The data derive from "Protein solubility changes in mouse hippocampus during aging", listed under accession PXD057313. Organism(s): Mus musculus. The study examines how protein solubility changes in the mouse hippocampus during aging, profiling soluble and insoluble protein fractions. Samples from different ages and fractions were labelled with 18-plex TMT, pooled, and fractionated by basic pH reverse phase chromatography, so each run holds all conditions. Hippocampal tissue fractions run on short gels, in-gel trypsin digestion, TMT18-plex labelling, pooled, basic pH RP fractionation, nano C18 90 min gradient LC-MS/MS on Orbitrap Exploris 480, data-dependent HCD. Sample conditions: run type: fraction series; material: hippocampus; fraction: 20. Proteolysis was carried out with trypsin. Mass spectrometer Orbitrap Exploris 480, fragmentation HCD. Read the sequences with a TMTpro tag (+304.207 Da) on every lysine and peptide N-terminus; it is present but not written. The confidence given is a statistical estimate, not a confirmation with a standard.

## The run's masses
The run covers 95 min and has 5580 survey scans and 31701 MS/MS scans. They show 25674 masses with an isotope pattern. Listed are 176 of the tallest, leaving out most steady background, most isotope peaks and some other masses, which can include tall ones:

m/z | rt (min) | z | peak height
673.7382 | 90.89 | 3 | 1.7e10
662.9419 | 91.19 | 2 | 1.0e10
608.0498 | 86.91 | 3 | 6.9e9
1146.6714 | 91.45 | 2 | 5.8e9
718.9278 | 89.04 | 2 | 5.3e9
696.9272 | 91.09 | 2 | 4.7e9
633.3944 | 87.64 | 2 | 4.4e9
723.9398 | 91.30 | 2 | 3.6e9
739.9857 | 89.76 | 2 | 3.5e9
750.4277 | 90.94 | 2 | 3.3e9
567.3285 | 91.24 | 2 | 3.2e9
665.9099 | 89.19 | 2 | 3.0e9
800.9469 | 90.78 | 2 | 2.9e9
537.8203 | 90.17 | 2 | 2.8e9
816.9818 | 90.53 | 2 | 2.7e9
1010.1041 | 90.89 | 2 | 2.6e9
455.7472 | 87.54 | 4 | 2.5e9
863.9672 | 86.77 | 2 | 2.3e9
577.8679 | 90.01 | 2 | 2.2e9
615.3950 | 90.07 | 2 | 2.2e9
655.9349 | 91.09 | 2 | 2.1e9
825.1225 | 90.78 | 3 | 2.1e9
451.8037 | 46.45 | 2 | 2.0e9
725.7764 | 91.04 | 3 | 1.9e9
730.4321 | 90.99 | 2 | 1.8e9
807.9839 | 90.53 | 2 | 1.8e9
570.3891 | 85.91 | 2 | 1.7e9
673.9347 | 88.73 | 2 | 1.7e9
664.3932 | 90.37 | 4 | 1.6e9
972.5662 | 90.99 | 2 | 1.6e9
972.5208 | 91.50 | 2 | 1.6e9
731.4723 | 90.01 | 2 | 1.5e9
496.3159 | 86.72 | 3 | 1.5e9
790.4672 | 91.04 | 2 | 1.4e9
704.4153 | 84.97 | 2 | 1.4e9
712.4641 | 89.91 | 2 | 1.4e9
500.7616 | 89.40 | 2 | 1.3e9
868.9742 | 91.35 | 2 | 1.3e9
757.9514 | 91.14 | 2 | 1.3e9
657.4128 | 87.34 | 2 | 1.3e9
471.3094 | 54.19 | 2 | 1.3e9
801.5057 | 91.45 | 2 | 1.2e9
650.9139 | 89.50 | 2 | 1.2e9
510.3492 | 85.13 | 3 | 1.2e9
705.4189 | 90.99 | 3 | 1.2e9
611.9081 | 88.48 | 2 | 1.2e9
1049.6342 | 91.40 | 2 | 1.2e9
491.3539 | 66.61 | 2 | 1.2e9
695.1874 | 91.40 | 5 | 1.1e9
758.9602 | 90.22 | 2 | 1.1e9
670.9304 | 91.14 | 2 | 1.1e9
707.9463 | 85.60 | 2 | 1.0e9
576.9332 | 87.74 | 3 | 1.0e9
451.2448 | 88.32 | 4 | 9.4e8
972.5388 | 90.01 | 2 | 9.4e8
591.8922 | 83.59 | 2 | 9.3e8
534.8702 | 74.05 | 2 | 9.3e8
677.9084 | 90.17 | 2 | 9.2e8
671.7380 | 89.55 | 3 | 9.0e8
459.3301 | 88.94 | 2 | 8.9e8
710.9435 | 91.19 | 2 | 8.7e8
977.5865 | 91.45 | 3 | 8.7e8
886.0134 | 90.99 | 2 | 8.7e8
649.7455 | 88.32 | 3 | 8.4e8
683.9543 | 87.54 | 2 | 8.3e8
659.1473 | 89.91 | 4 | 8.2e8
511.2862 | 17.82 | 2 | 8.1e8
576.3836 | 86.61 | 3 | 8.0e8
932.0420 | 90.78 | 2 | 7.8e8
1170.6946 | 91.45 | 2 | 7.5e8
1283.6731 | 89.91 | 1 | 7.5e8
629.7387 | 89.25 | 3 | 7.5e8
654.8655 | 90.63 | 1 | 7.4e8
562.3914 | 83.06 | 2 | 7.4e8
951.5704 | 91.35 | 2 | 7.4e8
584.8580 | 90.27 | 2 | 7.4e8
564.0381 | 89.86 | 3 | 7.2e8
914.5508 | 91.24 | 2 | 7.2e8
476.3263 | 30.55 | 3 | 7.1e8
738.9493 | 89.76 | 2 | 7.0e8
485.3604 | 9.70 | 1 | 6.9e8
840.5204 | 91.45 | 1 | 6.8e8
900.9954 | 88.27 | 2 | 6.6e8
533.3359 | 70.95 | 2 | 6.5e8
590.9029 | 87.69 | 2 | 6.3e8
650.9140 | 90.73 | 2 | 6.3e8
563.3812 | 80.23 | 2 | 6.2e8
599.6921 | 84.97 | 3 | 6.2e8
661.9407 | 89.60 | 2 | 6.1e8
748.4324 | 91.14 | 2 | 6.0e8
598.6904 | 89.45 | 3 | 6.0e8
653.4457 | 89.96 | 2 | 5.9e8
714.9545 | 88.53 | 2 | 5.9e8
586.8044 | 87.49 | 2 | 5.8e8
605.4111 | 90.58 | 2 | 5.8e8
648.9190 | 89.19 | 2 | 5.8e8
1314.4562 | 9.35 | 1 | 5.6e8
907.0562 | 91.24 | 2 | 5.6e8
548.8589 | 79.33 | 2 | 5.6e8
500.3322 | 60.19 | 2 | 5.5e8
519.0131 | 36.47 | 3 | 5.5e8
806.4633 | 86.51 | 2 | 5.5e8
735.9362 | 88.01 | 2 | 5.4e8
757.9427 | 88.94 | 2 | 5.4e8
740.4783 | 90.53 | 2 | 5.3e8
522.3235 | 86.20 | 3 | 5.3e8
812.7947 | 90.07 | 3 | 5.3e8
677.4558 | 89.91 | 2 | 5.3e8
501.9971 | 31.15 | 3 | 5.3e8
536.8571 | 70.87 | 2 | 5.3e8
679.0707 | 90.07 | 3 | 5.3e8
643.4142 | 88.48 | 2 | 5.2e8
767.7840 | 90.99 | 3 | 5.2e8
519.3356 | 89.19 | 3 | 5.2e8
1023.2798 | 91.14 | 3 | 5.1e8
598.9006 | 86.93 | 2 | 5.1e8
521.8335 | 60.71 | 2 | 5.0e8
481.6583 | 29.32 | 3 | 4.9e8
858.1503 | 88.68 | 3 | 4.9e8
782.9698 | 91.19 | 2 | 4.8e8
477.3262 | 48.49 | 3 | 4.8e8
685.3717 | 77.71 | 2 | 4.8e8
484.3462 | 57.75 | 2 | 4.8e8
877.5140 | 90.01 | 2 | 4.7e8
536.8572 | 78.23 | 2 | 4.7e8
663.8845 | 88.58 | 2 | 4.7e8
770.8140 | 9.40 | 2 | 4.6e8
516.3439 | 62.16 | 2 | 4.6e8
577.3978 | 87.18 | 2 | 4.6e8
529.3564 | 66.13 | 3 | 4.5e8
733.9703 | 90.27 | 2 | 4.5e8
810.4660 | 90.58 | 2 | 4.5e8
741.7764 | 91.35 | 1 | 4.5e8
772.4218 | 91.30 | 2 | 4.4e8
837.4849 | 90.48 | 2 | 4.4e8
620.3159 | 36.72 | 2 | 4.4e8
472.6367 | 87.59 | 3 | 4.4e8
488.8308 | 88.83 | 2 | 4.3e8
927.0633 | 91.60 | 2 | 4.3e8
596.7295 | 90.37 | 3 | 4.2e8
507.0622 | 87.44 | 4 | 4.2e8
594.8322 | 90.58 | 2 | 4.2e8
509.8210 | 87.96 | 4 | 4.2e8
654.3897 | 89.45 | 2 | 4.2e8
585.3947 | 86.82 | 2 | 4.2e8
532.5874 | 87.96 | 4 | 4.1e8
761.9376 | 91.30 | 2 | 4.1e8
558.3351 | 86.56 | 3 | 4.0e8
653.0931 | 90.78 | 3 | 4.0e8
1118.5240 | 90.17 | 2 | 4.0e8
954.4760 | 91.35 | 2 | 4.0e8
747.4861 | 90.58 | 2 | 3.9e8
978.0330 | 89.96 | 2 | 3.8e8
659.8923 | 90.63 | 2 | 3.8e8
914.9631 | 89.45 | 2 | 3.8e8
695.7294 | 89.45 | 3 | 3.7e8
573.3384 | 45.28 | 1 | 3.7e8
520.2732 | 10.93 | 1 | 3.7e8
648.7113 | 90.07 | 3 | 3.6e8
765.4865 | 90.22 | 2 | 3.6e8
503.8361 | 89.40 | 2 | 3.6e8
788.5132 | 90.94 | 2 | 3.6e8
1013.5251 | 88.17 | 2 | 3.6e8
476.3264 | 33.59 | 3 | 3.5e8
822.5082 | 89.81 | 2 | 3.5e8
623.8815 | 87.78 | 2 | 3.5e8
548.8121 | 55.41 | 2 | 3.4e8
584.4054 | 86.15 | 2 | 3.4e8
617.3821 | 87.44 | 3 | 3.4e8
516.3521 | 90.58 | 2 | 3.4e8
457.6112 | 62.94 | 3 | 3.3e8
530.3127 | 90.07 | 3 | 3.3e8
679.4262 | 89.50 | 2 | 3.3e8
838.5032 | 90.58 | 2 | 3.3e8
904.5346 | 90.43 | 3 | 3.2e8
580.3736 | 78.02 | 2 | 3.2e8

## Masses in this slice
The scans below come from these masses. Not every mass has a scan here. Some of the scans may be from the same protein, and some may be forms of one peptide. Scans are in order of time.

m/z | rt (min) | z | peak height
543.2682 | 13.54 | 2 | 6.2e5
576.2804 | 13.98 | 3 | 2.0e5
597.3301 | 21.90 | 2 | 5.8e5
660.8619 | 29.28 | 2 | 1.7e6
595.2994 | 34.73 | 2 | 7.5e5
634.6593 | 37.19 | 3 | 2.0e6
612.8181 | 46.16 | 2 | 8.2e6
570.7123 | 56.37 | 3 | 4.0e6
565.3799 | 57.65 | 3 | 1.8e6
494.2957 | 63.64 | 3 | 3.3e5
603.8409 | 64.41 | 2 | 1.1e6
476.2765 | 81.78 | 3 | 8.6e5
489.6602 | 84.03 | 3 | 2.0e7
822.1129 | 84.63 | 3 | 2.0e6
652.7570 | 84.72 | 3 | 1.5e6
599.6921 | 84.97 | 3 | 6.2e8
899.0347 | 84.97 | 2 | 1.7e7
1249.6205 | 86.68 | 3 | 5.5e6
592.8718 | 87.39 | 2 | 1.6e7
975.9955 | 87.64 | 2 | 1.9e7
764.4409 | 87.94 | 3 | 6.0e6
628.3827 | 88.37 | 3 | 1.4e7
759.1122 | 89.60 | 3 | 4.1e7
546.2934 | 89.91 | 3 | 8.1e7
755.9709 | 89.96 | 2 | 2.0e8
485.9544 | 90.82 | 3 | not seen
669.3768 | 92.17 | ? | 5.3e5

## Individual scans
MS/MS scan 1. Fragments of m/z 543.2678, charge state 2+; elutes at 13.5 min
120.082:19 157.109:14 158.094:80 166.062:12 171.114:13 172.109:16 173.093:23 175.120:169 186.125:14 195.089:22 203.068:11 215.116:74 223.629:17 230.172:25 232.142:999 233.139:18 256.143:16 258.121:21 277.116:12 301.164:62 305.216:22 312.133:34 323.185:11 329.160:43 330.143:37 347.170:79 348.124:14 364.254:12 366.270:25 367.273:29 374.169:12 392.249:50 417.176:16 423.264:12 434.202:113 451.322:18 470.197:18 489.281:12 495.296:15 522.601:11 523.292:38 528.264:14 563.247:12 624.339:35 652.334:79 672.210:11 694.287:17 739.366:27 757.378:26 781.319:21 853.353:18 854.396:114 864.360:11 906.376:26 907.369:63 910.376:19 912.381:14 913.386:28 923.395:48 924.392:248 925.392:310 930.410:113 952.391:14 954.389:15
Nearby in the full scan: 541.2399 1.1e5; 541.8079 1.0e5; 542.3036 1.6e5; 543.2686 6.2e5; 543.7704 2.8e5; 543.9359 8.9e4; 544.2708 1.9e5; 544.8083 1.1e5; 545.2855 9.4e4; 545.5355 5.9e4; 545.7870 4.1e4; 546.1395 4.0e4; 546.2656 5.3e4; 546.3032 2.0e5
Fragment assignments: 175.120 -> y1 | 232.142 -> y2 | 347.170 -> y3 | 434.202 -> y4 | 563.247 -> y5 | 523.292 -> b2 | 652.334 -> b3 | 739.366 -> b4 | 854.396 -> b5 | 157.109 -> y1-H2O | 158.094 -> y1-NH3 | 215.116 -> y2-NH3 | 329.160 -> y3-H2O | 330.143 -> y3-NH3 | 417.176 -> y4-NH3 | 495.296 -> a2 | 624.339 -> a3 | 203.068 -> int. SD | 305.216 -> intact tag
Ranked matches:
1. M[Oxidation]AESDGR (prob. 80%)
From: Exocyst complex component (Exoc6, A0A5F8MP92), if the peptide is right

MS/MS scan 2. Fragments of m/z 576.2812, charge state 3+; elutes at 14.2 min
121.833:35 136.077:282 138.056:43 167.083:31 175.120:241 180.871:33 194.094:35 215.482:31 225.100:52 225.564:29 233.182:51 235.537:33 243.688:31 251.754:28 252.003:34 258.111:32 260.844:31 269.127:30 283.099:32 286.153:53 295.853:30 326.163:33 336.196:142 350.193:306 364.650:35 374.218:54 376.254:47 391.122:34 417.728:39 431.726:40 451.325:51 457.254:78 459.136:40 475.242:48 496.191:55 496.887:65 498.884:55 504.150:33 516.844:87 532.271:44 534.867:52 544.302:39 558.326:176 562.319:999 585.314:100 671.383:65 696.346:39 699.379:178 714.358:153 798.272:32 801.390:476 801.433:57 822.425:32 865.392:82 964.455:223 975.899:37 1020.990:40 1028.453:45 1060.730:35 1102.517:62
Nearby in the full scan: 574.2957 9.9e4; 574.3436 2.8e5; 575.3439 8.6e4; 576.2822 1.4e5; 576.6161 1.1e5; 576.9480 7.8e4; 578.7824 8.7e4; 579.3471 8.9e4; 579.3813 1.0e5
Fragment assignments: 175.120 -> y1 | 374.218 -> y3 | 865.392 -> y7 | 1028.453 -> y8 | 376.254 -> b1 | 562.319 -> b3 | 699.379 -> b4 | 350.193 -> b4²⁺ | 431.726 -> b5²⁺ | 475.242 -> b6²⁺ | 286.153 -> y2-NH3 | 457.254 -> y4-CH4SO | 585.314 -> y5-CH4SO | 714.358 -> y6-CH4SO | 801.390 -> y7-CH4SO | 964.455 -> y8-CH4SO | 671.383 -> a4 | 258.111 -> int. EQ | 136.077 -> imm(Y)
Ranked matches:
1. AADHYSEQM[Oxidation]AQR (prob. 99%)
From: Guanylate-binding protein 6 (Gbp6, A0A0G2JDV3) (or a close relative)

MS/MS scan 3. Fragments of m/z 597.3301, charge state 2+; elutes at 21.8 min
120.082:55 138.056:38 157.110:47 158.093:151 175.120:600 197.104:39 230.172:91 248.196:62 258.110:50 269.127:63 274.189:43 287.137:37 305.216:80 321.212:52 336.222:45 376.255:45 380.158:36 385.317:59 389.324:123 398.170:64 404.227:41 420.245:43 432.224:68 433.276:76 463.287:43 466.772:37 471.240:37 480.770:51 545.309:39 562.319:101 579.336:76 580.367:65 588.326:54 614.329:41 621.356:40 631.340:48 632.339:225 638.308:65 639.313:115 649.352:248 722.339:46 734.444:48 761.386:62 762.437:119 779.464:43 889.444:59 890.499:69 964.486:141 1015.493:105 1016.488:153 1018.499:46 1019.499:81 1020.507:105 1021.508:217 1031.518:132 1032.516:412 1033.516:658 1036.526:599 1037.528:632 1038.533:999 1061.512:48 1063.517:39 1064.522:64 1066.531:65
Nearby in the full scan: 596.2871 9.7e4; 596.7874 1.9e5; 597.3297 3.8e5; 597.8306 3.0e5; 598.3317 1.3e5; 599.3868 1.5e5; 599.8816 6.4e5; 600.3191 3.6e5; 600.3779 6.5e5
Fragment assignments: 175.120 -> y1 | 432.224 -> y3 | 545.309 -> y4 | 632.339 -> y5 | 761.386 -> y6 | 433.276 -> b1 | 562.319 -> b2 | 649.352 -> b3 | 762.437 -> b4 | 890.499 -> b5 | 157.110 -> y1-H2O | 158.093 -> y1-NH3 | 287.137 -> y2-NH3 | 614.329 -> y5-H2O | 631.340 -> b3-H2O | 621.356 -> a3 | 734.444 -> a4 | 588.326 -> parent-H2O²⁺ | 305.216 -> intact tag
Ranked matches:
1. QESLQER (prob. 99%)
From: Lipid droplet-regulating VLDL assembly factor AUP1 (Aup1, P70295)

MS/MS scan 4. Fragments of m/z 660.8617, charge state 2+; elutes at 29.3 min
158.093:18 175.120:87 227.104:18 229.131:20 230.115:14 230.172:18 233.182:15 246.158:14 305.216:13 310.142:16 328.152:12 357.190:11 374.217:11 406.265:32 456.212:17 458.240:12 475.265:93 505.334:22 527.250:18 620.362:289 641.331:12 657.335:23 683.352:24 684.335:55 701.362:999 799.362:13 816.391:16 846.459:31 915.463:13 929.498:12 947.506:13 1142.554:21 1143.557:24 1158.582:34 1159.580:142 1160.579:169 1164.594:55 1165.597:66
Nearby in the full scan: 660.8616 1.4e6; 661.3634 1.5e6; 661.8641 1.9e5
Fragment assignments: 175.120 -> y1 | 246.158 -> y2 | 374.217 -> y3 | 475.265 -> y4 | 701.362 -> y6 | 816.391 -> y7 | 915.463 -> y8 | 406.265 -> b1 | 505.334 -> b2 | 620.362 -> b3 | 846.459 -> b5 | 947.506 -> b6 | 158.093 -> y1-NH3 | 229.131 -> y2-NH3 | 357.190 -> y3-NH3 | 458.240 -> y4-NH3 | 683.352 -> y6-H2O | 684.335 -> y6-NH3 | 799.362 -> y7-NH3 | 929.498 -> b6-H2O | 227.104 -> int. PE | 230.115 -> int. TQ | 310.142 -> int. PET-H2O | 328.152 -> int. PET | 456.212 -> int. PETQ | 527.250 -> int. PETQA | 305.216 -> intact tag
Ranked matches:
1. TVDPETQAR (prob. 99%)
From: Ankyrin repeat domain-containing protein 17 (Ankrd17, Q99NH0)

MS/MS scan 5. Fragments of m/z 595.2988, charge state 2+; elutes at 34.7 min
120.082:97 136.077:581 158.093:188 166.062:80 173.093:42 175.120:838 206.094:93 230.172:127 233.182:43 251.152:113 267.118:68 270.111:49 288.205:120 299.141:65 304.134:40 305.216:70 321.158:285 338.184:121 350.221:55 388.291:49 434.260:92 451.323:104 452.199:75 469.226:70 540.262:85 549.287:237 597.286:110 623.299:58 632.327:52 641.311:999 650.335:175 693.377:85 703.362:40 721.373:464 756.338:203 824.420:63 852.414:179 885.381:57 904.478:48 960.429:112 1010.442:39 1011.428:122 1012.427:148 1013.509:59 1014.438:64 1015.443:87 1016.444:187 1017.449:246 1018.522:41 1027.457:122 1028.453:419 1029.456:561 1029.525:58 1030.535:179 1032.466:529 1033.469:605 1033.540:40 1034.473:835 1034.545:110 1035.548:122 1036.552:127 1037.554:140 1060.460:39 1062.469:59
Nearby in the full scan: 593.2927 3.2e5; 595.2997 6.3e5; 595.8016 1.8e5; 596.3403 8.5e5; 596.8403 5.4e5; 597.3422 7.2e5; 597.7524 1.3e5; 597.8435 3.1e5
Fragment assignments: 175.120 -> y1 | 338.184 -> y2 | 469.226 -> y3 | 540.262 -> y4 | 641.311 -> y5 | 321.158 -> y5²⁺ | 756.338 -> y6 | 434.260 -> b1 | 549.287 -> b2 | 650.335 -> b3 | 721.373 -> b4 | 852.414 -> b5 | 158.093 -> y1-NH3 | 452.199 -> y3-NH3 | 623.299 -> y5-H2O | 632.327 -> b3-H2O | 703.362 -> b4-H2O | 693.377 -> a4 | 824.420 -> a5 | 173.093 -> int. TA | 304.134 -> int. TAM | 136.077 -> imm(Y) | 305.216 -> intact tag
Ranked matches:
1. EDTAMYR (prob. 99%)
From: Polyphosphoinositide phosphatase (Fig4, Q91WF7)

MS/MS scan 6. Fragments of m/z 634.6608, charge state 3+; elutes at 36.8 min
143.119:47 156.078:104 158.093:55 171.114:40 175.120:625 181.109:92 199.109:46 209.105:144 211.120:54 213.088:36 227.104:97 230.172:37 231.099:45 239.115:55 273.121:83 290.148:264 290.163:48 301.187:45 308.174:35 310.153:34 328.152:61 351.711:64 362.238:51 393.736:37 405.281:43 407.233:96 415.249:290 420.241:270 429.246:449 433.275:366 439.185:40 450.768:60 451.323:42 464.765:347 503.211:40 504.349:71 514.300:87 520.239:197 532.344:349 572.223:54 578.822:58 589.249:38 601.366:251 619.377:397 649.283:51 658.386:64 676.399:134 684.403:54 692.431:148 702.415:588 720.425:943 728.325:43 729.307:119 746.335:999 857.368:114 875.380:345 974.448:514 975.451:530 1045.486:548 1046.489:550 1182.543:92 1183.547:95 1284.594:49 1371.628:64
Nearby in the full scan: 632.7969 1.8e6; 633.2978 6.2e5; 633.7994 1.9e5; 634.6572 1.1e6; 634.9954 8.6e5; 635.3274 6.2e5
Fragment assignments: 175.120 -> y1 | 290.148 -> y2 | 520.239 -> y4 | 649.283 -> y5 | 746.335 -> y6 | 875.380 -> y7 | 974.448 -> y8 | 1045.486 -> y9 | 1182.543 -> y10 | 362.238 -> b1 | 433.275 -> b2 | 532.344 -> b3 | 619.377 -> b4 | 720.425 -> b5 | 429.246 -> b6²⁺ | 464.765 -> b7²⁺ | 514.300 -> b8²⁺ | 578.822 -> b9²⁺ | 158.093 -> y1-NH3 | 273.121 -> y2-NH3 | 503.211 -> y4-NH3 | 728.325 -> y6-H2O | 729.307 -> y6-NH3 | 857.368 -> y7-H2O | 601.366 -> b4-H2O | 702.415 -> b5-H2O | 420.241 -> b6-H2O²⁺ | 405.281 -> a2 | 504.349 -> a3 | 692.431 -> a5 | 143.119 -> int. AV-CO | 171.114 -> int. AV | 181.109 -> int. HA-CO | 199.109 -> int. EP-CO | 209.105 -> int. HA | 211.120 -> int. TH-CO | 213.088 -> int. ET-H2O | 227.104 -> int. EP | 231.099 -> int. ET | 239.115 -> int. TH | 308.174 -> int. HAV | 310.153 -> int. THA | 328.152 -> int. PET | 572.223 -> int. PETED | 975.451 -> y8 13C | 1046.489 -> y9 13C | 1183.547 -> y10 13C
Ranked matches:
1. GAVSTHAVEPETEDR (prob. 99%)
From: Erythrocyte membrane protein band 4.1 like 1 (Epb41l1, E9PV14)

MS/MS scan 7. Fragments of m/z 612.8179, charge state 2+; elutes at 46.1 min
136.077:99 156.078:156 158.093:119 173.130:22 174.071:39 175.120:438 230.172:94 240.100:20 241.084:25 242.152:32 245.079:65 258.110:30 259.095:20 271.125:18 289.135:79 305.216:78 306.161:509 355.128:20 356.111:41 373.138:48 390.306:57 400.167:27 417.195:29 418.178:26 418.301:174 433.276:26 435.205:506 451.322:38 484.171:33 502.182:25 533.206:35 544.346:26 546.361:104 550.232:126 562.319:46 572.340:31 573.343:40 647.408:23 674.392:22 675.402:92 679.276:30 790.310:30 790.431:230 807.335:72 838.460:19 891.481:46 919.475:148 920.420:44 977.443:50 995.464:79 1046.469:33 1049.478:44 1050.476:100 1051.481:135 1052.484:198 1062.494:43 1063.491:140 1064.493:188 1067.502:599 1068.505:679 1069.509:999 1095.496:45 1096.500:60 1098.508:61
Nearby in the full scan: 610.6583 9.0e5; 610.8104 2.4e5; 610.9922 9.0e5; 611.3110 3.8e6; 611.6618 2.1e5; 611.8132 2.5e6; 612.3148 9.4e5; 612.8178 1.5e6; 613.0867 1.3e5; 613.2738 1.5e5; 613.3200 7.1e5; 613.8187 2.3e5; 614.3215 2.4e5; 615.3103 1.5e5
Fragment assignments: 175.120 -> y1 | 306.161 -> y2 | 435.205 -> y3 | 550.232 -> y4 | 679.276 -> y5 | 807.335 -> y6 | 418.301 -> b1 | 546.361 -> b2 | 675.402 -> b3 | 790.431 -> b4 | 919.475 -> b5 | 158.093 -> y1-NH3 | 289.135 -> y2-NH3 | 417.195 -> y3-H2O | 418.178 -> y3-NH3 | 533.206 -> y4-NH3 | 790.310 -> y6-NH3 | 390.306 -> a1 | 647.408 -> a3 | 891.481 -> a5 | 355.128 -> int. QED-H2O | 373.138 -> int. QED | 502.182 -> int. QEDE | 305.216 -> intact tag
Ranked matches:
1. LQEDEMR (prob. 99%)
From: UBX domain-containing protein 1 (Ubxn1, Q922Y1)

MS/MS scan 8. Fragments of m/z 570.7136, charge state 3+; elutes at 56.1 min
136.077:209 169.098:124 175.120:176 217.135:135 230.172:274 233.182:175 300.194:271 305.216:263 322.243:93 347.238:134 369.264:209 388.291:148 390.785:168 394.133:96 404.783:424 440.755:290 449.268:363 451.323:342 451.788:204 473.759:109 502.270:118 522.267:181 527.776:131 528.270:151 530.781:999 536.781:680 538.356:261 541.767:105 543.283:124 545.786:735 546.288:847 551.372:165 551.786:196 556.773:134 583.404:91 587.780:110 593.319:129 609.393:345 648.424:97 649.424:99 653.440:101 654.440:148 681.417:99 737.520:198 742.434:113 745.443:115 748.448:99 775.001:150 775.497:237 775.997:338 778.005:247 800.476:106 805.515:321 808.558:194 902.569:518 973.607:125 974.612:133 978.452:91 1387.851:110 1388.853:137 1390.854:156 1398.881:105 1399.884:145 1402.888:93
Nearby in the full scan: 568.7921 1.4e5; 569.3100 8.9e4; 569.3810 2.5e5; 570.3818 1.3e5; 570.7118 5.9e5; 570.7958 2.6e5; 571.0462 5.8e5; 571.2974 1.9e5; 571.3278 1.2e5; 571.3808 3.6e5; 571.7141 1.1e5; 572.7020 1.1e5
Fragment assignments: 451.323 -> y1 | 538.356 -> y2 | 609.393 -> y3 | 805.515 -> y5 | 902.569 -> y6 | 451.788 -> y6²⁺ | 973.607 -> y7 | 737.520 -> b1 | 369.264 -> b1²⁺ | 808.558 -> b2 | 404.783 -> b2²⁺ | 551.372 -> b5²⁺ | 305.216 -> intact tag | 974.612 -> y7 13C
Ranked matches:
1. KAPPVASK (prob. 99%)
From: Erythrocyte membrane protein band 4.1 like 1 (Epb41l1, E9PV14)

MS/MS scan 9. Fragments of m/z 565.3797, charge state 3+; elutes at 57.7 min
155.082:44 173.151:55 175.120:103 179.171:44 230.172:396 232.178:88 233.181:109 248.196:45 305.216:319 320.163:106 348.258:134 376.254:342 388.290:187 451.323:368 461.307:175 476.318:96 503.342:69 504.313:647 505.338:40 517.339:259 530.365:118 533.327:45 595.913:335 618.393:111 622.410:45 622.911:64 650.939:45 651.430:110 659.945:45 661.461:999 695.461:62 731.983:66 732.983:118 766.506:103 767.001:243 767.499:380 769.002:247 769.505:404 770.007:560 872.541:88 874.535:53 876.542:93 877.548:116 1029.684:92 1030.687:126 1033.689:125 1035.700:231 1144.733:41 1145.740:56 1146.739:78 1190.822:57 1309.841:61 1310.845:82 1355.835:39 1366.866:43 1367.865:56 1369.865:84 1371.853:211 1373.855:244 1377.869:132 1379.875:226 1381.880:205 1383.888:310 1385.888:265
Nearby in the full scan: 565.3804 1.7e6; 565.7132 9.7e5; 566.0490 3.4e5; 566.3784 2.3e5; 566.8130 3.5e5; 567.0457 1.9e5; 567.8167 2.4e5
Fragment assignments: 451.323 -> y1 | 661.461 -> y3 | 1190.822 -> y5 | 595.913 -> y5²⁺ | 659.945 -> y6²⁺ | 376.254 -> b1 | 504.313 -> b2 | 517.339 -> b4²⁺ | 622.410 -> b6²⁺ | 651.430 -> y6-NH3²⁺ | 348.258 -> a1 | 476.318 -> a2 | 305.216 -> intact tag | 622.911 -> b6²⁺ 13C
Ranked matches:
1. AQPKPLK (prob. 85%)
From: FMR1-interacting protein NUFIP2 (Nufip2, Q5F2E7)

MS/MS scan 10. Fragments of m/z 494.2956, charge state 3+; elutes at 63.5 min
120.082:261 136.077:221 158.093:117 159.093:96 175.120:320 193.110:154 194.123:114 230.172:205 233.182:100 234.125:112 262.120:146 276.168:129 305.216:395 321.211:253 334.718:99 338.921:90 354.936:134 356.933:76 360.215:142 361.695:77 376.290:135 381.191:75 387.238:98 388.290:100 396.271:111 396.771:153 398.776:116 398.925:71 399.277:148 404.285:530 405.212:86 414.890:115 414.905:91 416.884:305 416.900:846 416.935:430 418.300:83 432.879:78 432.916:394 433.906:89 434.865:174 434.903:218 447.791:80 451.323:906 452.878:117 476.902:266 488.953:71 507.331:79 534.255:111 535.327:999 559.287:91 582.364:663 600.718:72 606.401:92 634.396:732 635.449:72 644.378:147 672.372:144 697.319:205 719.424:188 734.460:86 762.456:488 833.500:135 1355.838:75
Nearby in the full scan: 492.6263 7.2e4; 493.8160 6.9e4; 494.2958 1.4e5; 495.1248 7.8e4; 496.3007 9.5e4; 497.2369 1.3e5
Fragment assignments: 451.323 -> y1 | 582.364 -> y2 | 719.424 -> y3 | 360.215 -> y3²⁺ | 404.285 -> b1 | 535.327 -> b2 | 634.396 -> b3 | 762.456 -> b4 | 376.290 -> a1 | 507.331 -> a2 | 606.401 -> a3 | 734.460 -> a4 | 305.216 -> intact tag
Ranked matches:
1. VMVQHMK (prob. 95%)
From: Inactive phospholipase C-like protein 2 (Plcl2, Q8K394)

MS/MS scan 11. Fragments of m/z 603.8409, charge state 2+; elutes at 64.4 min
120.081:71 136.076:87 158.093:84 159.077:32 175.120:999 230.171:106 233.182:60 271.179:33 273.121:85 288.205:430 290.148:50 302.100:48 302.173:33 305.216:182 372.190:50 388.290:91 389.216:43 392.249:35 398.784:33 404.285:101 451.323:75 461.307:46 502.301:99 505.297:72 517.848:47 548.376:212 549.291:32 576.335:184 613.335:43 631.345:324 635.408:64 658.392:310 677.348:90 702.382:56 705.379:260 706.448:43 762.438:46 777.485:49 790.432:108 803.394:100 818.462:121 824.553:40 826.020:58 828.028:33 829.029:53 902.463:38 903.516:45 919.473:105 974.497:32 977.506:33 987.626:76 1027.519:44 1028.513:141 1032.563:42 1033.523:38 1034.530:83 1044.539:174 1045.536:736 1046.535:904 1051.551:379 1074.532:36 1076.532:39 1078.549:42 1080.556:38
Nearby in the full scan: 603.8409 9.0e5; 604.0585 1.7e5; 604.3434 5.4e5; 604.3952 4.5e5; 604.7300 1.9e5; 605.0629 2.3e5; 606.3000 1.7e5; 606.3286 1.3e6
Fragment assignments: 175.120 -> y1 | 290.148 -> y2 | 389.216 -> y3 | 502.301 -> y4 | 631.345 -> y5 | 803.394 -> y7 | 404.285 -> b1 | 461.307 -> b2 | 576.335 -> b3 | 705.379 -> b4 | 818.462 -> b5 | 1032.563 -> b7 | 158.093 -> y1-NH3 | 273.121 -> y2-NH3 | 372.190 -> y3-NH3 | 613.335 -> y5-H2O | 302.100 -> int. GDE | 305.216 -> intact tag
Ranked matches:
1. VGDEIVDR (prob. 99%)
From: Phospholipase D2 (Pld2, P97813)

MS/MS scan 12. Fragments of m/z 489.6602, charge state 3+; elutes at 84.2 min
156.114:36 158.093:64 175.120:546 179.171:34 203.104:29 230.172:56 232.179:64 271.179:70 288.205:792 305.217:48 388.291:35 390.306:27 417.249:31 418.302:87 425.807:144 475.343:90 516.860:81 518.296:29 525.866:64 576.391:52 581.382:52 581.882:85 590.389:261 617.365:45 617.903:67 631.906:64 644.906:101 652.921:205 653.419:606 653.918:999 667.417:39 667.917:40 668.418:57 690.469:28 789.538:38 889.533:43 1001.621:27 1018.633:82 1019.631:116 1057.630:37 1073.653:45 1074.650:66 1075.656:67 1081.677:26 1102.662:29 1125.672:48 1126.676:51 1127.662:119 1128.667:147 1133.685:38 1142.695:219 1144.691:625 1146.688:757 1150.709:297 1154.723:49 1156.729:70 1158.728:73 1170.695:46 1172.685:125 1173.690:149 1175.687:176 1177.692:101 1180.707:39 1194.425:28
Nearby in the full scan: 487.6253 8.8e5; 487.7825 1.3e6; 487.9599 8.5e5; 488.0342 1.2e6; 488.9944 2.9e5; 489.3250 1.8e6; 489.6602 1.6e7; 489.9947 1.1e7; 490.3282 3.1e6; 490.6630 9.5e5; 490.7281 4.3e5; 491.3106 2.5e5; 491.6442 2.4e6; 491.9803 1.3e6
Fragment assignments: 175.120 -> y1 | 288.205 -> y2 | 417.249 -> y3 | 518.296 -> y4 | 617.365 -> y5 | 418.302 -> b1 | 425.807 -> b2²⁺ | 475.343 -> b3²⁺ | 525.866 -> b4²⁺ | 590.389 -> b5²⁺ | 158.093 -> y1-NH3 | 271.179 -> y2-NH3 | 516.860 -> b4-H2O²⁺ | 581.382 -> b5-H2O²⁺ | 390.306 -> a1 | 305.217 -> intact tag
Ranked matches:
1. LKVTELR (prob. 85%)
2. IKVTELR (prob. 15%)
Leucine and isoleucine cannot be told apart here.
From: Heterogeneous nuclear ribonucleoprotein U-like protein 2 (Hnrnpul2, Q00PI9) (or a close relative)

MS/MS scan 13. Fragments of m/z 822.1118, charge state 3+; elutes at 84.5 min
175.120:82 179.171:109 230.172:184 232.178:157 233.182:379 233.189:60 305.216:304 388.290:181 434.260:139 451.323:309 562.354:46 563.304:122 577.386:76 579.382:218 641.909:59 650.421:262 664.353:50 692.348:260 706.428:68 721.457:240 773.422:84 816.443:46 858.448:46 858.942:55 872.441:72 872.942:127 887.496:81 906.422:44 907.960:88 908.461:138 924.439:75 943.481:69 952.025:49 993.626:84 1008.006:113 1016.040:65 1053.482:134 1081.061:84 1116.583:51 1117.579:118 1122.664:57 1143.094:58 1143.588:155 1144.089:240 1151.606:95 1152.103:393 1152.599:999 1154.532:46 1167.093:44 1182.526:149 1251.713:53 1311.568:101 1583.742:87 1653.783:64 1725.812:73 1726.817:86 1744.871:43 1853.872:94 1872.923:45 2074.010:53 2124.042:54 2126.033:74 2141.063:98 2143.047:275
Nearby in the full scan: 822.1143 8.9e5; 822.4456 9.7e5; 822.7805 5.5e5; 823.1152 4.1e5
Fragment assignments: 451.323 -> y1 | 579.382 -> y2 | 650.421 -> y3 | 721.457 -> y4 | 577.386 -> y5²⁺ | 641.909 -> y6²⁺ | 706.428 -> y7²⁺ | 1016.040 -> y12²⁺ | 434.260 -> b1 | 563.304 -> b2 | 692.348 -> b3 | 924.439 -> b5 | 1053.482 -> b6 | 1182.526 -> b7 | 1311.568 -> b8 | 872.441 -> b9²⁺ | 907.960 -> b10²⁺ | 943.481 -> b11²⁺ | 562.354 -> y2-NH3 | 906.422 -> b5-H2O | 664.353 -> a3 | 1154.532 -> a7 | 816.443 -> parent-NH3³⁺ | 305.216 -> intact tag | 872.942 -> b9²⁺ 13C | 908.461 -> b10²⁺ 13C
Ranked matches:
1. EEEMTEEEKAAQK (prob. 99%)
From: Transcription elongation regulator 1 (Tcerg1, Q8CGF7)

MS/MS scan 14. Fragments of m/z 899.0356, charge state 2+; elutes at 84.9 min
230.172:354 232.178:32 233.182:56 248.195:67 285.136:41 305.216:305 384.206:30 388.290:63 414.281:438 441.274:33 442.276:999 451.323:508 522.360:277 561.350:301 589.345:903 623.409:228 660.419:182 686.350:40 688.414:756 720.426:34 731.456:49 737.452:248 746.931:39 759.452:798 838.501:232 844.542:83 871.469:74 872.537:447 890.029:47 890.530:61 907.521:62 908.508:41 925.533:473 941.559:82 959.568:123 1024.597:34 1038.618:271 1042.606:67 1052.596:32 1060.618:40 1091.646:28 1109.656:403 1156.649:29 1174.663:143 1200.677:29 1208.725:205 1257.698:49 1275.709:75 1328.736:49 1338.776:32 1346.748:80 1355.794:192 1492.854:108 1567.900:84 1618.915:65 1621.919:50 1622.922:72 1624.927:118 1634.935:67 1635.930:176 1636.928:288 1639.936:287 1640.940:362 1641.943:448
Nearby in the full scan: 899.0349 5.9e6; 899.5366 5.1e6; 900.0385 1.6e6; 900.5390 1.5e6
Fragment assignments: 451.323 -> y1 | 522.360 -> y2 | 623.409 -> y3 | 737.452 -> y4 | 838.501 -> y5 | 925.533 -> y6 | 1038.618 -> y7 | 1109.656 -> y8 | 1208.725 -> y9 | 1355.794 -> y10 | 442.276 -> b1 | 589.345 -> b2 | 688.414 -> b3 | 759.452 -> b4 | 872.537 -> b5 | 959.568 -> b6 | 1060.618 -> b7 | 1174.663 -> b8 | 1275.709 -> b9 | 1346.748 -> b10 | 720.426 -> y4-NH3 | 907.521 -> y6-H2O | 908.508 -> y6-NH3 | 1091.646 -> y8-H2O | 1338.776 -> y10-NH3 | 941.559 -> b6-H2O | 1042.606 -> b7-H2O | 1156.649 -> b8-H2O | 1257.698 -> b9-H2O | 1328.736 -> b10-H2O | 414.281 -> a1 | 561.350 -> a2 | 660.419 -> a3 | 731.456 -> a4 | 844.542 -> a5 | 890.029 -> parent-H2O²⁺ | 890.530 -> parent-NH3²⁺ | 305.216 -> intact tag
Ranked matches:
1. HFVALSTNTAK (prob. 99%)
From: Glucose-6-phosphate isomerase (Gpi, P06745)

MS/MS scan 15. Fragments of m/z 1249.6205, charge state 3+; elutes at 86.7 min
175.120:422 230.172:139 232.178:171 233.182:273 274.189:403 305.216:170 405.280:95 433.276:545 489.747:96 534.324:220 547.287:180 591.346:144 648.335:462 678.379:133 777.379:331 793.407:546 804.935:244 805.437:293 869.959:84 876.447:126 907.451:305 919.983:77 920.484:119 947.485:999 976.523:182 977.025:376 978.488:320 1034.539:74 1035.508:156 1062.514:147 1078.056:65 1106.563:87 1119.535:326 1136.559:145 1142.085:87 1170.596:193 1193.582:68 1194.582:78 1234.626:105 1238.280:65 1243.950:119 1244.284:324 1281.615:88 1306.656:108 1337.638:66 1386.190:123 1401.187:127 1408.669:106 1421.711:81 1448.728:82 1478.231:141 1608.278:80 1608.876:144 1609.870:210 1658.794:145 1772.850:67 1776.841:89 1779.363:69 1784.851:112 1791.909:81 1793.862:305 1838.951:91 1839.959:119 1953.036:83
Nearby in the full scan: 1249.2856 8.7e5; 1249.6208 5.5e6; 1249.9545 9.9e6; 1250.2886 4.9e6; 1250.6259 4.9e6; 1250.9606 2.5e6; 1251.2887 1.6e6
Fragment assignments: 175.120 -> y1 | 274.189 -> y2 | 547.287 -> y5 | 648.335 -> y6 | 777.379 -> y7 | 876.447 -> y8 | 947.485 -> y9 | 1062.514 -> y10 | 1119.535 -> y11 | 1608.876 -> y13 | 804.935 -> y13²⁺ | 1838.951 -> y15 | 919.983 -> y15²⁺ | 976.523 -> y16²⁺ | 433.276 -> b1 | 534.324 -> b2 | 591.346 -> b3 | 678.379 -> b4 | 793.407 -> b5 | 907.451 -> b6 | 978.488 -> b7 | 1035.508 -> b8 | 1136.559 -> b9 | 1193.582 -> b10 | 1337.638 -> b12 | 1408.669 -> b13 | 405.280 -> a1 | 1243.950 -> parent-NH3³⁺ | 305.216 -> intact tag | 805.437 -> y13²⁺ 13C | 920.484 -> y15²⁺ 13C | 977.025 -> y16²⁺ 13C | 1194.582 -> b10 13C | 1244.284 -> parent-NH3³⁺ 13C | 1609.870 -> y13 13C | 1839.959 -> y15 13C
Ranked matches:
1. QTGSDNAGTGSGAGAGSDITEGKGDAVETGSEVR (prob. 99%)
From: A-kinase anchoring protein 17A (Akap17a, A0AAA9WW07)

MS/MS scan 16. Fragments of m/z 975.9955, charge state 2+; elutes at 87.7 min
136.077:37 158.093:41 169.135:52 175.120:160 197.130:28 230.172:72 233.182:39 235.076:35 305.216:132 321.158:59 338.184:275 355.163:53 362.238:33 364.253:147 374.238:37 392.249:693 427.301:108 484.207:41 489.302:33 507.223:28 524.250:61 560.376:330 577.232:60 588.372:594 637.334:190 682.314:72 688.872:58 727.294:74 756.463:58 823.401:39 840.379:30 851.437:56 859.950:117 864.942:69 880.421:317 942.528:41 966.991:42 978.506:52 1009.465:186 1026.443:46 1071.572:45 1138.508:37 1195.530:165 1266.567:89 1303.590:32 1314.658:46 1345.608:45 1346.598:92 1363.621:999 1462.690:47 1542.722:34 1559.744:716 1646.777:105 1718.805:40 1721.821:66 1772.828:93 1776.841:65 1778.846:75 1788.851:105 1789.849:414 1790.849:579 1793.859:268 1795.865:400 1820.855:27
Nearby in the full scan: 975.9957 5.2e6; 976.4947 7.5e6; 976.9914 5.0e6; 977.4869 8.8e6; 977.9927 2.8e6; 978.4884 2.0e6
Fragment assignments: 175.120 -> y1 | 338.184 -> y2 | 524.250 -> y4 | 637.334 -> y5 | 823.401 -> y7 | 880.421 -> y8 | 1009.465 -> y9 | 1138.508 -> y10 | 1195.530 -> y11 | 1266.567 -> y12 | 1363.621 -> y13 | 682.314 -> y13²⁺ | 1462.690 -> y14 | 1559.744 -> y15 | 392.249 -> b1 | 489.302 -> b2 | 588.372 -> b3 | 756.463 -> b5 | 942.528 -> b7 | 1071.572 -> b8 | 1314.658 -> b11 | 158.093 -> y1-NH3 | 321.158 -> y2-NH3 | 507.223 -> y4-NH3 | 1345.608 -> y13-H2O | 1346.598 -> y13-NH3 | 1542.722 -> y15-NH3 | 364.253 -> a1 | 560.376 -> a3 | 966.991 -> parent-H2O²⁺ | 169.135 -> int. PV-CO | 197.130 -> int. PV | 355.163 -> int. PAGE | 484.207 -> int. PAGEE | 136.077 -> imm(Y) | 305.216 -> intact tag
Ranked matches:
1. SPVPAGEEGGELGEYR (prob. 99%)
From: Vam6/Vps39-like protein (Vps39, Q8R5L3)

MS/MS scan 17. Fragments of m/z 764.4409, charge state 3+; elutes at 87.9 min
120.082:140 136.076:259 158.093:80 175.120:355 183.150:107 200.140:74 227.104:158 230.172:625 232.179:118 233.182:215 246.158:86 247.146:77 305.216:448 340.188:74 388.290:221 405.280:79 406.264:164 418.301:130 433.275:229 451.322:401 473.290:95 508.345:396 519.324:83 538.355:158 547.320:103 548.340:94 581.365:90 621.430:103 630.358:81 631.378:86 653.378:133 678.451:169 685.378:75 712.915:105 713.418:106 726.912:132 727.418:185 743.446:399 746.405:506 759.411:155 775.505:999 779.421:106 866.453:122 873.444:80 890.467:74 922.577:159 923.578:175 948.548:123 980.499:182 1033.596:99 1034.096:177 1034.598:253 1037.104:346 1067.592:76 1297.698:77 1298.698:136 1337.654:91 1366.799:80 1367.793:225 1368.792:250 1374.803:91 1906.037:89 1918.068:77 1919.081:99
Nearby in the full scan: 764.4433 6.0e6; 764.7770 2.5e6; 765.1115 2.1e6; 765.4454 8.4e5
Fragment assignments: 451.322 -> y1 | 508.345 -> y2 | 621.430 -> y3 | 678.451 -> y4 | 775.505 -> y5 | 922.577 -> y6 | 433.275 -> b1 | 547.320 -> b2 | 685.378 -> b6²⁺ | 630.358 -> b3-CH4SO | 873.444 -> b5-CH4SO | 405.280 -> a1 | 519.324 -> a2 | 120.082 -> imm(F) | 305.216 -> intact tag | 923.578 -> y6 13C
Ranked matches:
1. QNM[Oxidation]ENKFPGLGK (prob. 99%)
From: Inositol polyphosphate 1-phosphatase (Inpp1, P49442)

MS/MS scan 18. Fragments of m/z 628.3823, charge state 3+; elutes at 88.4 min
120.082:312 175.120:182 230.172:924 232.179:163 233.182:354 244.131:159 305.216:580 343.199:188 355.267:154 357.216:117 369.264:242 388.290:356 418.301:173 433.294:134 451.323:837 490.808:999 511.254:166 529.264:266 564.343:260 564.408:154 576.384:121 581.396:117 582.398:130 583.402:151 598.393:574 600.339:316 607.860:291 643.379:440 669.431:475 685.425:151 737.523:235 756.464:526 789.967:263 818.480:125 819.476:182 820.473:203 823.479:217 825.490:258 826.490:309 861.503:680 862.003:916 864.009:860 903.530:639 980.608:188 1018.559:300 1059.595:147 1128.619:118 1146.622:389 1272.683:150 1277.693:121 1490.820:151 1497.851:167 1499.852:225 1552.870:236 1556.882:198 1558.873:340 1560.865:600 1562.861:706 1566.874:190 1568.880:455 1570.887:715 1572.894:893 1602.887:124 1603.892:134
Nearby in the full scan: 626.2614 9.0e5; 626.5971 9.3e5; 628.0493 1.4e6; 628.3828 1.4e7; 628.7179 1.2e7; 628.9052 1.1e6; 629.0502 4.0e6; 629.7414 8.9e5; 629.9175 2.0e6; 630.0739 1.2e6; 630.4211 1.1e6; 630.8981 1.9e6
Fragment assignments: 451.323 -> y1 | 598.393 -> y2 | 669.431 -> y3 | 756.464 -> y4 | 903.530 -> y5 | 1018.559 -> y6 | 1146.622 -> y7 | 737.523 -> b1 | 369.264 -> b1²⁺ | 433.294 -> b2²⁺ | 980.608 -> b3 | 490.808 -> b3²⁺ | 564.343 -> b4²⁺ | 607.860 -> b5²⁺ | 643.379 -> b6²⁺ | 1128.619 -> y7-H2O | 120.082 -> imm(F) | 305.216 -> intact tag
Ranked matches:
1. KQDFSAFK (prob. 99%)
From: Metal transporter CNNM2 (Cnnm2, Q3TWN3)

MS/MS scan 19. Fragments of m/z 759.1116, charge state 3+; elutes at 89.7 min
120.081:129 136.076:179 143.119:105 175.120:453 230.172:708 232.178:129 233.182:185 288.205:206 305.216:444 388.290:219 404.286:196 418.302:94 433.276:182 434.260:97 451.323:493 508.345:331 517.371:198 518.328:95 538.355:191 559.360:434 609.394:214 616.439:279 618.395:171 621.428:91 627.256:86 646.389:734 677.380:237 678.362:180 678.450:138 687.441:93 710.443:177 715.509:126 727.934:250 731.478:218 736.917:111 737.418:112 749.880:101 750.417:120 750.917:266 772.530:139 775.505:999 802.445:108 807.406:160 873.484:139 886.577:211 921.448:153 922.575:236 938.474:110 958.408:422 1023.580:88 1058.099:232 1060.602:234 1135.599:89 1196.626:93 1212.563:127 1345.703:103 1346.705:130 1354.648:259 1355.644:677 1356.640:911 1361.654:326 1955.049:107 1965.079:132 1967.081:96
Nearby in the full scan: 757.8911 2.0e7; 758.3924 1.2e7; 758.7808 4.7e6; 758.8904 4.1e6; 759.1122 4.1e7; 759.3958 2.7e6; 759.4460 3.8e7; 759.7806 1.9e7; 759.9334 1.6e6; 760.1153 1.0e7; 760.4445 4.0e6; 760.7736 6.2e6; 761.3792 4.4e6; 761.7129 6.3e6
Relative to scan 17, this peptide measures about 15.99 Da lighter. Recurring here: scan 17's b1, y1, y2, y3, y4, y5 and y6. Shifted by that mass, divided by the ion's charge: scan 17's b6²⁺ to 677.380.
Fragment assignments: 451.323 -> y1 | 508.345 -> y2 | 621.428 -> y3 | 678.450 -> y4 | 775.505 -> y5 | 922.575 -> y6 | 433.276 -> b1 | 678.362 -> b3 | 807.406 -> b4 | 921.448 -> b5 | 677.380 -> b6²⁺ | 750.917 -> b7²⁺ | 120.081 -> imm(F) | 305.216 -> intact tag
Ranked matches:
1. QNMENKFPGLGK (prob. 99%)
From: Inositol polyphosphate 1-phosphatase (Inpp1, P49442)

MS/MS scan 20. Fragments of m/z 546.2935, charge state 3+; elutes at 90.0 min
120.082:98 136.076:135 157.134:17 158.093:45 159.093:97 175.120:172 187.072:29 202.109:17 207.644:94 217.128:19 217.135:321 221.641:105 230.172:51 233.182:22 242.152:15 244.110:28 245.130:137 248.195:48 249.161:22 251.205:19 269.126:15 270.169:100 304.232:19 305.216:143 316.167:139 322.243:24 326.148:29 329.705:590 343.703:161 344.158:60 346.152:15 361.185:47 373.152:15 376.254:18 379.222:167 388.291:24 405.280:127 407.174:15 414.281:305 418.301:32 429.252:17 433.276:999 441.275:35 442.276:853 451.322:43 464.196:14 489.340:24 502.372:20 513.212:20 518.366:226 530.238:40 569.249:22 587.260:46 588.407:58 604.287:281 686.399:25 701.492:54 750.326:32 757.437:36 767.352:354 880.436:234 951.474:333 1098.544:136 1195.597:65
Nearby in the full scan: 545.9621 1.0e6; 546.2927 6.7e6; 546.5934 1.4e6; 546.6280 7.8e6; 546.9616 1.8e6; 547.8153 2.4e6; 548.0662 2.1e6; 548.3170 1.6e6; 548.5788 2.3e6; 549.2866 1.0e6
Fragment assignments: 175.120 -> y1 | 361.185 -> y3 | 604.287 -> y5 | 767.352 -> y6 | 880.436 -> y7 | 951.474 -> y8 | 1098.544 -> y9 | 1195.597 -> y10 | 442.276 -> b1 | 221.641 -> b1²⁺ | 270.169 -> b2²⁺ | 686.399 -> b3 | 343.703 -> b3²⁺ | 757.437 -> b4 | 379.222 -> b4²⁺ | 158.093 -> y1-NH3 | 344.158 -> y3-NH3 | 530.238 -> y4-NH3 | 587.260 -> y5-NH3 | 750.326 -> y6-NH3 | 414.281 -> a1 | 187.072 -> int. GE | 217.135 -> int. PF-CO | 244.110 -> int. GW | 245.130 -> int. PF | 316.167 -> int. PFA | 373.152 -> int. WGE | 407.174 -> int. YGW | 429.252 -> int. PFAL | 464.196 -> int. YGWG | 120.082 -> imm(F) | 136.076 -> imm(Y) | 159.093 -> imm(W) | 305.216 -> intact tag
Ranked matches:
1. HPFALYGWGER (prob. 99%)
From: Centriole, cilia and spindle-associated protein (Ccsap, Q8QZT2)

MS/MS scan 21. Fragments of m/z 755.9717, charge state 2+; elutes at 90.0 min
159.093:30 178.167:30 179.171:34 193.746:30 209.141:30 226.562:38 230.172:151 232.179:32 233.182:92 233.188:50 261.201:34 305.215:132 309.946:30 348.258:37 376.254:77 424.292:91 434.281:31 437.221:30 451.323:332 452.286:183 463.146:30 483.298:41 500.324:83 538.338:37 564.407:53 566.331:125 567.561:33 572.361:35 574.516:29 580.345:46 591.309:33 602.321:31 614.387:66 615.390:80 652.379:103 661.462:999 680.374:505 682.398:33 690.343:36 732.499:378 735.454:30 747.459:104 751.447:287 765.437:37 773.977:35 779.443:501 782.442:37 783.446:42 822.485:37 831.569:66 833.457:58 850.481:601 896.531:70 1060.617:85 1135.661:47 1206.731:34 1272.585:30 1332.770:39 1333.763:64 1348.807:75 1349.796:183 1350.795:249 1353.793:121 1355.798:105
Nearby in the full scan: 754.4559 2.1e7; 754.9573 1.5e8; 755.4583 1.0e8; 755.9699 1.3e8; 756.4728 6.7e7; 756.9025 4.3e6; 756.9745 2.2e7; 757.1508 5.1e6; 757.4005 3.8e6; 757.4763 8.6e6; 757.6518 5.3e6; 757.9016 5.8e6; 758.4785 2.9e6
Fragment assignments: 451.323 -> y1 | 564.407 -> y2 | 661.462 -> y3 | 732.499 -> y4 | 831.569 -> y5 | 452.286 -> b1 | 566.331 -> b2 | 680.374 -> b3 | 779.443 -> b4 | 850.481 -> b5 | 1060.617 -> b7 | 833.457 -> b5-NH3 | 424.292 -> a1 | 538.338 -> a2 | 652.379 -> a3 | 751.447 -> a4 | 822.485 -> a5 | 747.459 -> parent-NH3²⁺ | 305.215 -> intact tag
Ranked matches:
1. FNNVAPLK (prob. 99%)
From: Contactin-associated protein 1 (Cntnap1, O54991)

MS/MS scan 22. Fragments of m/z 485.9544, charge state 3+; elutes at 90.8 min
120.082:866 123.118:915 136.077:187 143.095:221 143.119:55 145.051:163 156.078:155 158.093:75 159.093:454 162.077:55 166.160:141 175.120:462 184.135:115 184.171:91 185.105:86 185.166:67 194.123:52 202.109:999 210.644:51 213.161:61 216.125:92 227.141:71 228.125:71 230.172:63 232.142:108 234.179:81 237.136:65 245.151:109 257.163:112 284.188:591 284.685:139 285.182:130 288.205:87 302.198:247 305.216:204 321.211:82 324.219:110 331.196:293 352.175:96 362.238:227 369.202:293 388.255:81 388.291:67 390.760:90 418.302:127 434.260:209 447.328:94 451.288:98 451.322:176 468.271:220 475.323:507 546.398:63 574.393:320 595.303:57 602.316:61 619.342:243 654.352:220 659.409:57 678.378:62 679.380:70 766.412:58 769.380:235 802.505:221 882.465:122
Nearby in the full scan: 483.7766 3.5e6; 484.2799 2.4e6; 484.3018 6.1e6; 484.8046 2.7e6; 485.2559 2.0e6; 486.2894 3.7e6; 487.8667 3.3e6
Fragment assignments: 175.120 -> y1 | 232.142 -> y2 | 369.202 -> y3 | 185.105 -> y3²⁺ | 468.271 -> y4 | 654.352 -> y5 | 769.380 -> y6 | 882.465 -> y7 | 362.238 -> b1 | 475.323 -> b2 | 574.393 -> b3 | 802.505 -> b5 | 158.093 -> y1-NH3 | 352.175 -> y3-NH3 | 447.328 -> a2 | 546.398 -> a3 | 159.093 -> imm(W) | 305.216 -> intact tag
Ranked matches:
1. GLVLDWVHGR (prob. 99%)
From: WD repeat-containing protein 81 (Wdr81, Q5ND34)

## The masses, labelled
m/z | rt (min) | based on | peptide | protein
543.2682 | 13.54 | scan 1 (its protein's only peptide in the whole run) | M[Oxidation]AESDGR (uncertain) | Exoc6, if the peptide is right (rests on one peptide)
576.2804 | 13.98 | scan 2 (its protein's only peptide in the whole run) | AADHYSEQM[Oxidation]AQR | Gbp6 (or a close relative) (rests on one peptide)
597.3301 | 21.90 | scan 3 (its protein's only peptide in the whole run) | QESLQER | Aup1 (rests on one peptide)
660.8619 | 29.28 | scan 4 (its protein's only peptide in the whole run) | TVDPETQAR | Ankrd17 (rests on one peptide)
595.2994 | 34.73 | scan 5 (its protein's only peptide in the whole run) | EDTAMYR | Fig4 (rests on one peptide)
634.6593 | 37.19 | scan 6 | GAVSTHAVEPETEDR | Epb41l1
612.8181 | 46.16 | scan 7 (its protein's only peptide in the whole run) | LQEDEMR | Ubxn1 (rests on one peptide)
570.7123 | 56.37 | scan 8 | KAPPVASK | Epb41l1
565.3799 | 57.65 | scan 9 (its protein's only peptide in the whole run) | AQPKPLK | Nufip2 (rests on one peptide)
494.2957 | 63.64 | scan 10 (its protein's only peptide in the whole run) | VMVQHMK | Plcl2 (rests on one peptide)
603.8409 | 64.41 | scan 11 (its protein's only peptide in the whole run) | VGDEIVDR | Pld2 (rests on one peptide)
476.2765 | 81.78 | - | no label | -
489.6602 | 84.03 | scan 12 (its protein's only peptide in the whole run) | LKVTELR | Hnrnpul2 (or a close relative) (rests on one peptide)
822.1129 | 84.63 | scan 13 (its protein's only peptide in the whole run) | EEEMTEEEKAAQK | Tcerg1 (rests on one peptide)
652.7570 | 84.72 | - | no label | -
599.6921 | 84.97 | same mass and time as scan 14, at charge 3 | HFVALSTNTAK | Gpi
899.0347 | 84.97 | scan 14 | HFVALSTNTAK | Gpi
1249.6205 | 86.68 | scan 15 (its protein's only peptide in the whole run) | QTGSDNAGTGSGAGAGSDITEGKGDAVETGSEVR | Akap17a (rests on one peptide)
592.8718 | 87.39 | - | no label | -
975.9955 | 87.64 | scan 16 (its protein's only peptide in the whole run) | SPVPAGEEGGELGEYR | Vps39 (rests on one peptide)
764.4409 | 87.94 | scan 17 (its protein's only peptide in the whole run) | QNM[Oxidation]ENKFPGLGK | Inpp1 (rests on one peptide)
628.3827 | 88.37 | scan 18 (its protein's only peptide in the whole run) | KQDFSAFK | Cnnm2 (rests on one peptide)
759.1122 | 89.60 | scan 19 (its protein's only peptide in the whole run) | QNMENKFPGLGK | Inpp1 (rests on one peptide)
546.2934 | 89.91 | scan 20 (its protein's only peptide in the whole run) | HPFALYGWGER | Ccsap (rests on one peptide)
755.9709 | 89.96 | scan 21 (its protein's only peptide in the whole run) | FNNVAPLK | Cntnap1 (rests on one peptide)
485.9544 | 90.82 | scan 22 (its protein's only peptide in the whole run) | GLVLDWVHGR | Wdr81 (rests on one peptide)
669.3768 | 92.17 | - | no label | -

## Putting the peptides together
- Scans 6 and 8: 2 peptides of Erythrocyte membrane protein band 4.1 like 1 (Epb41l1, E9PV14). These scans cover residues 954-968 and 1034-1041 of its 1556 residues.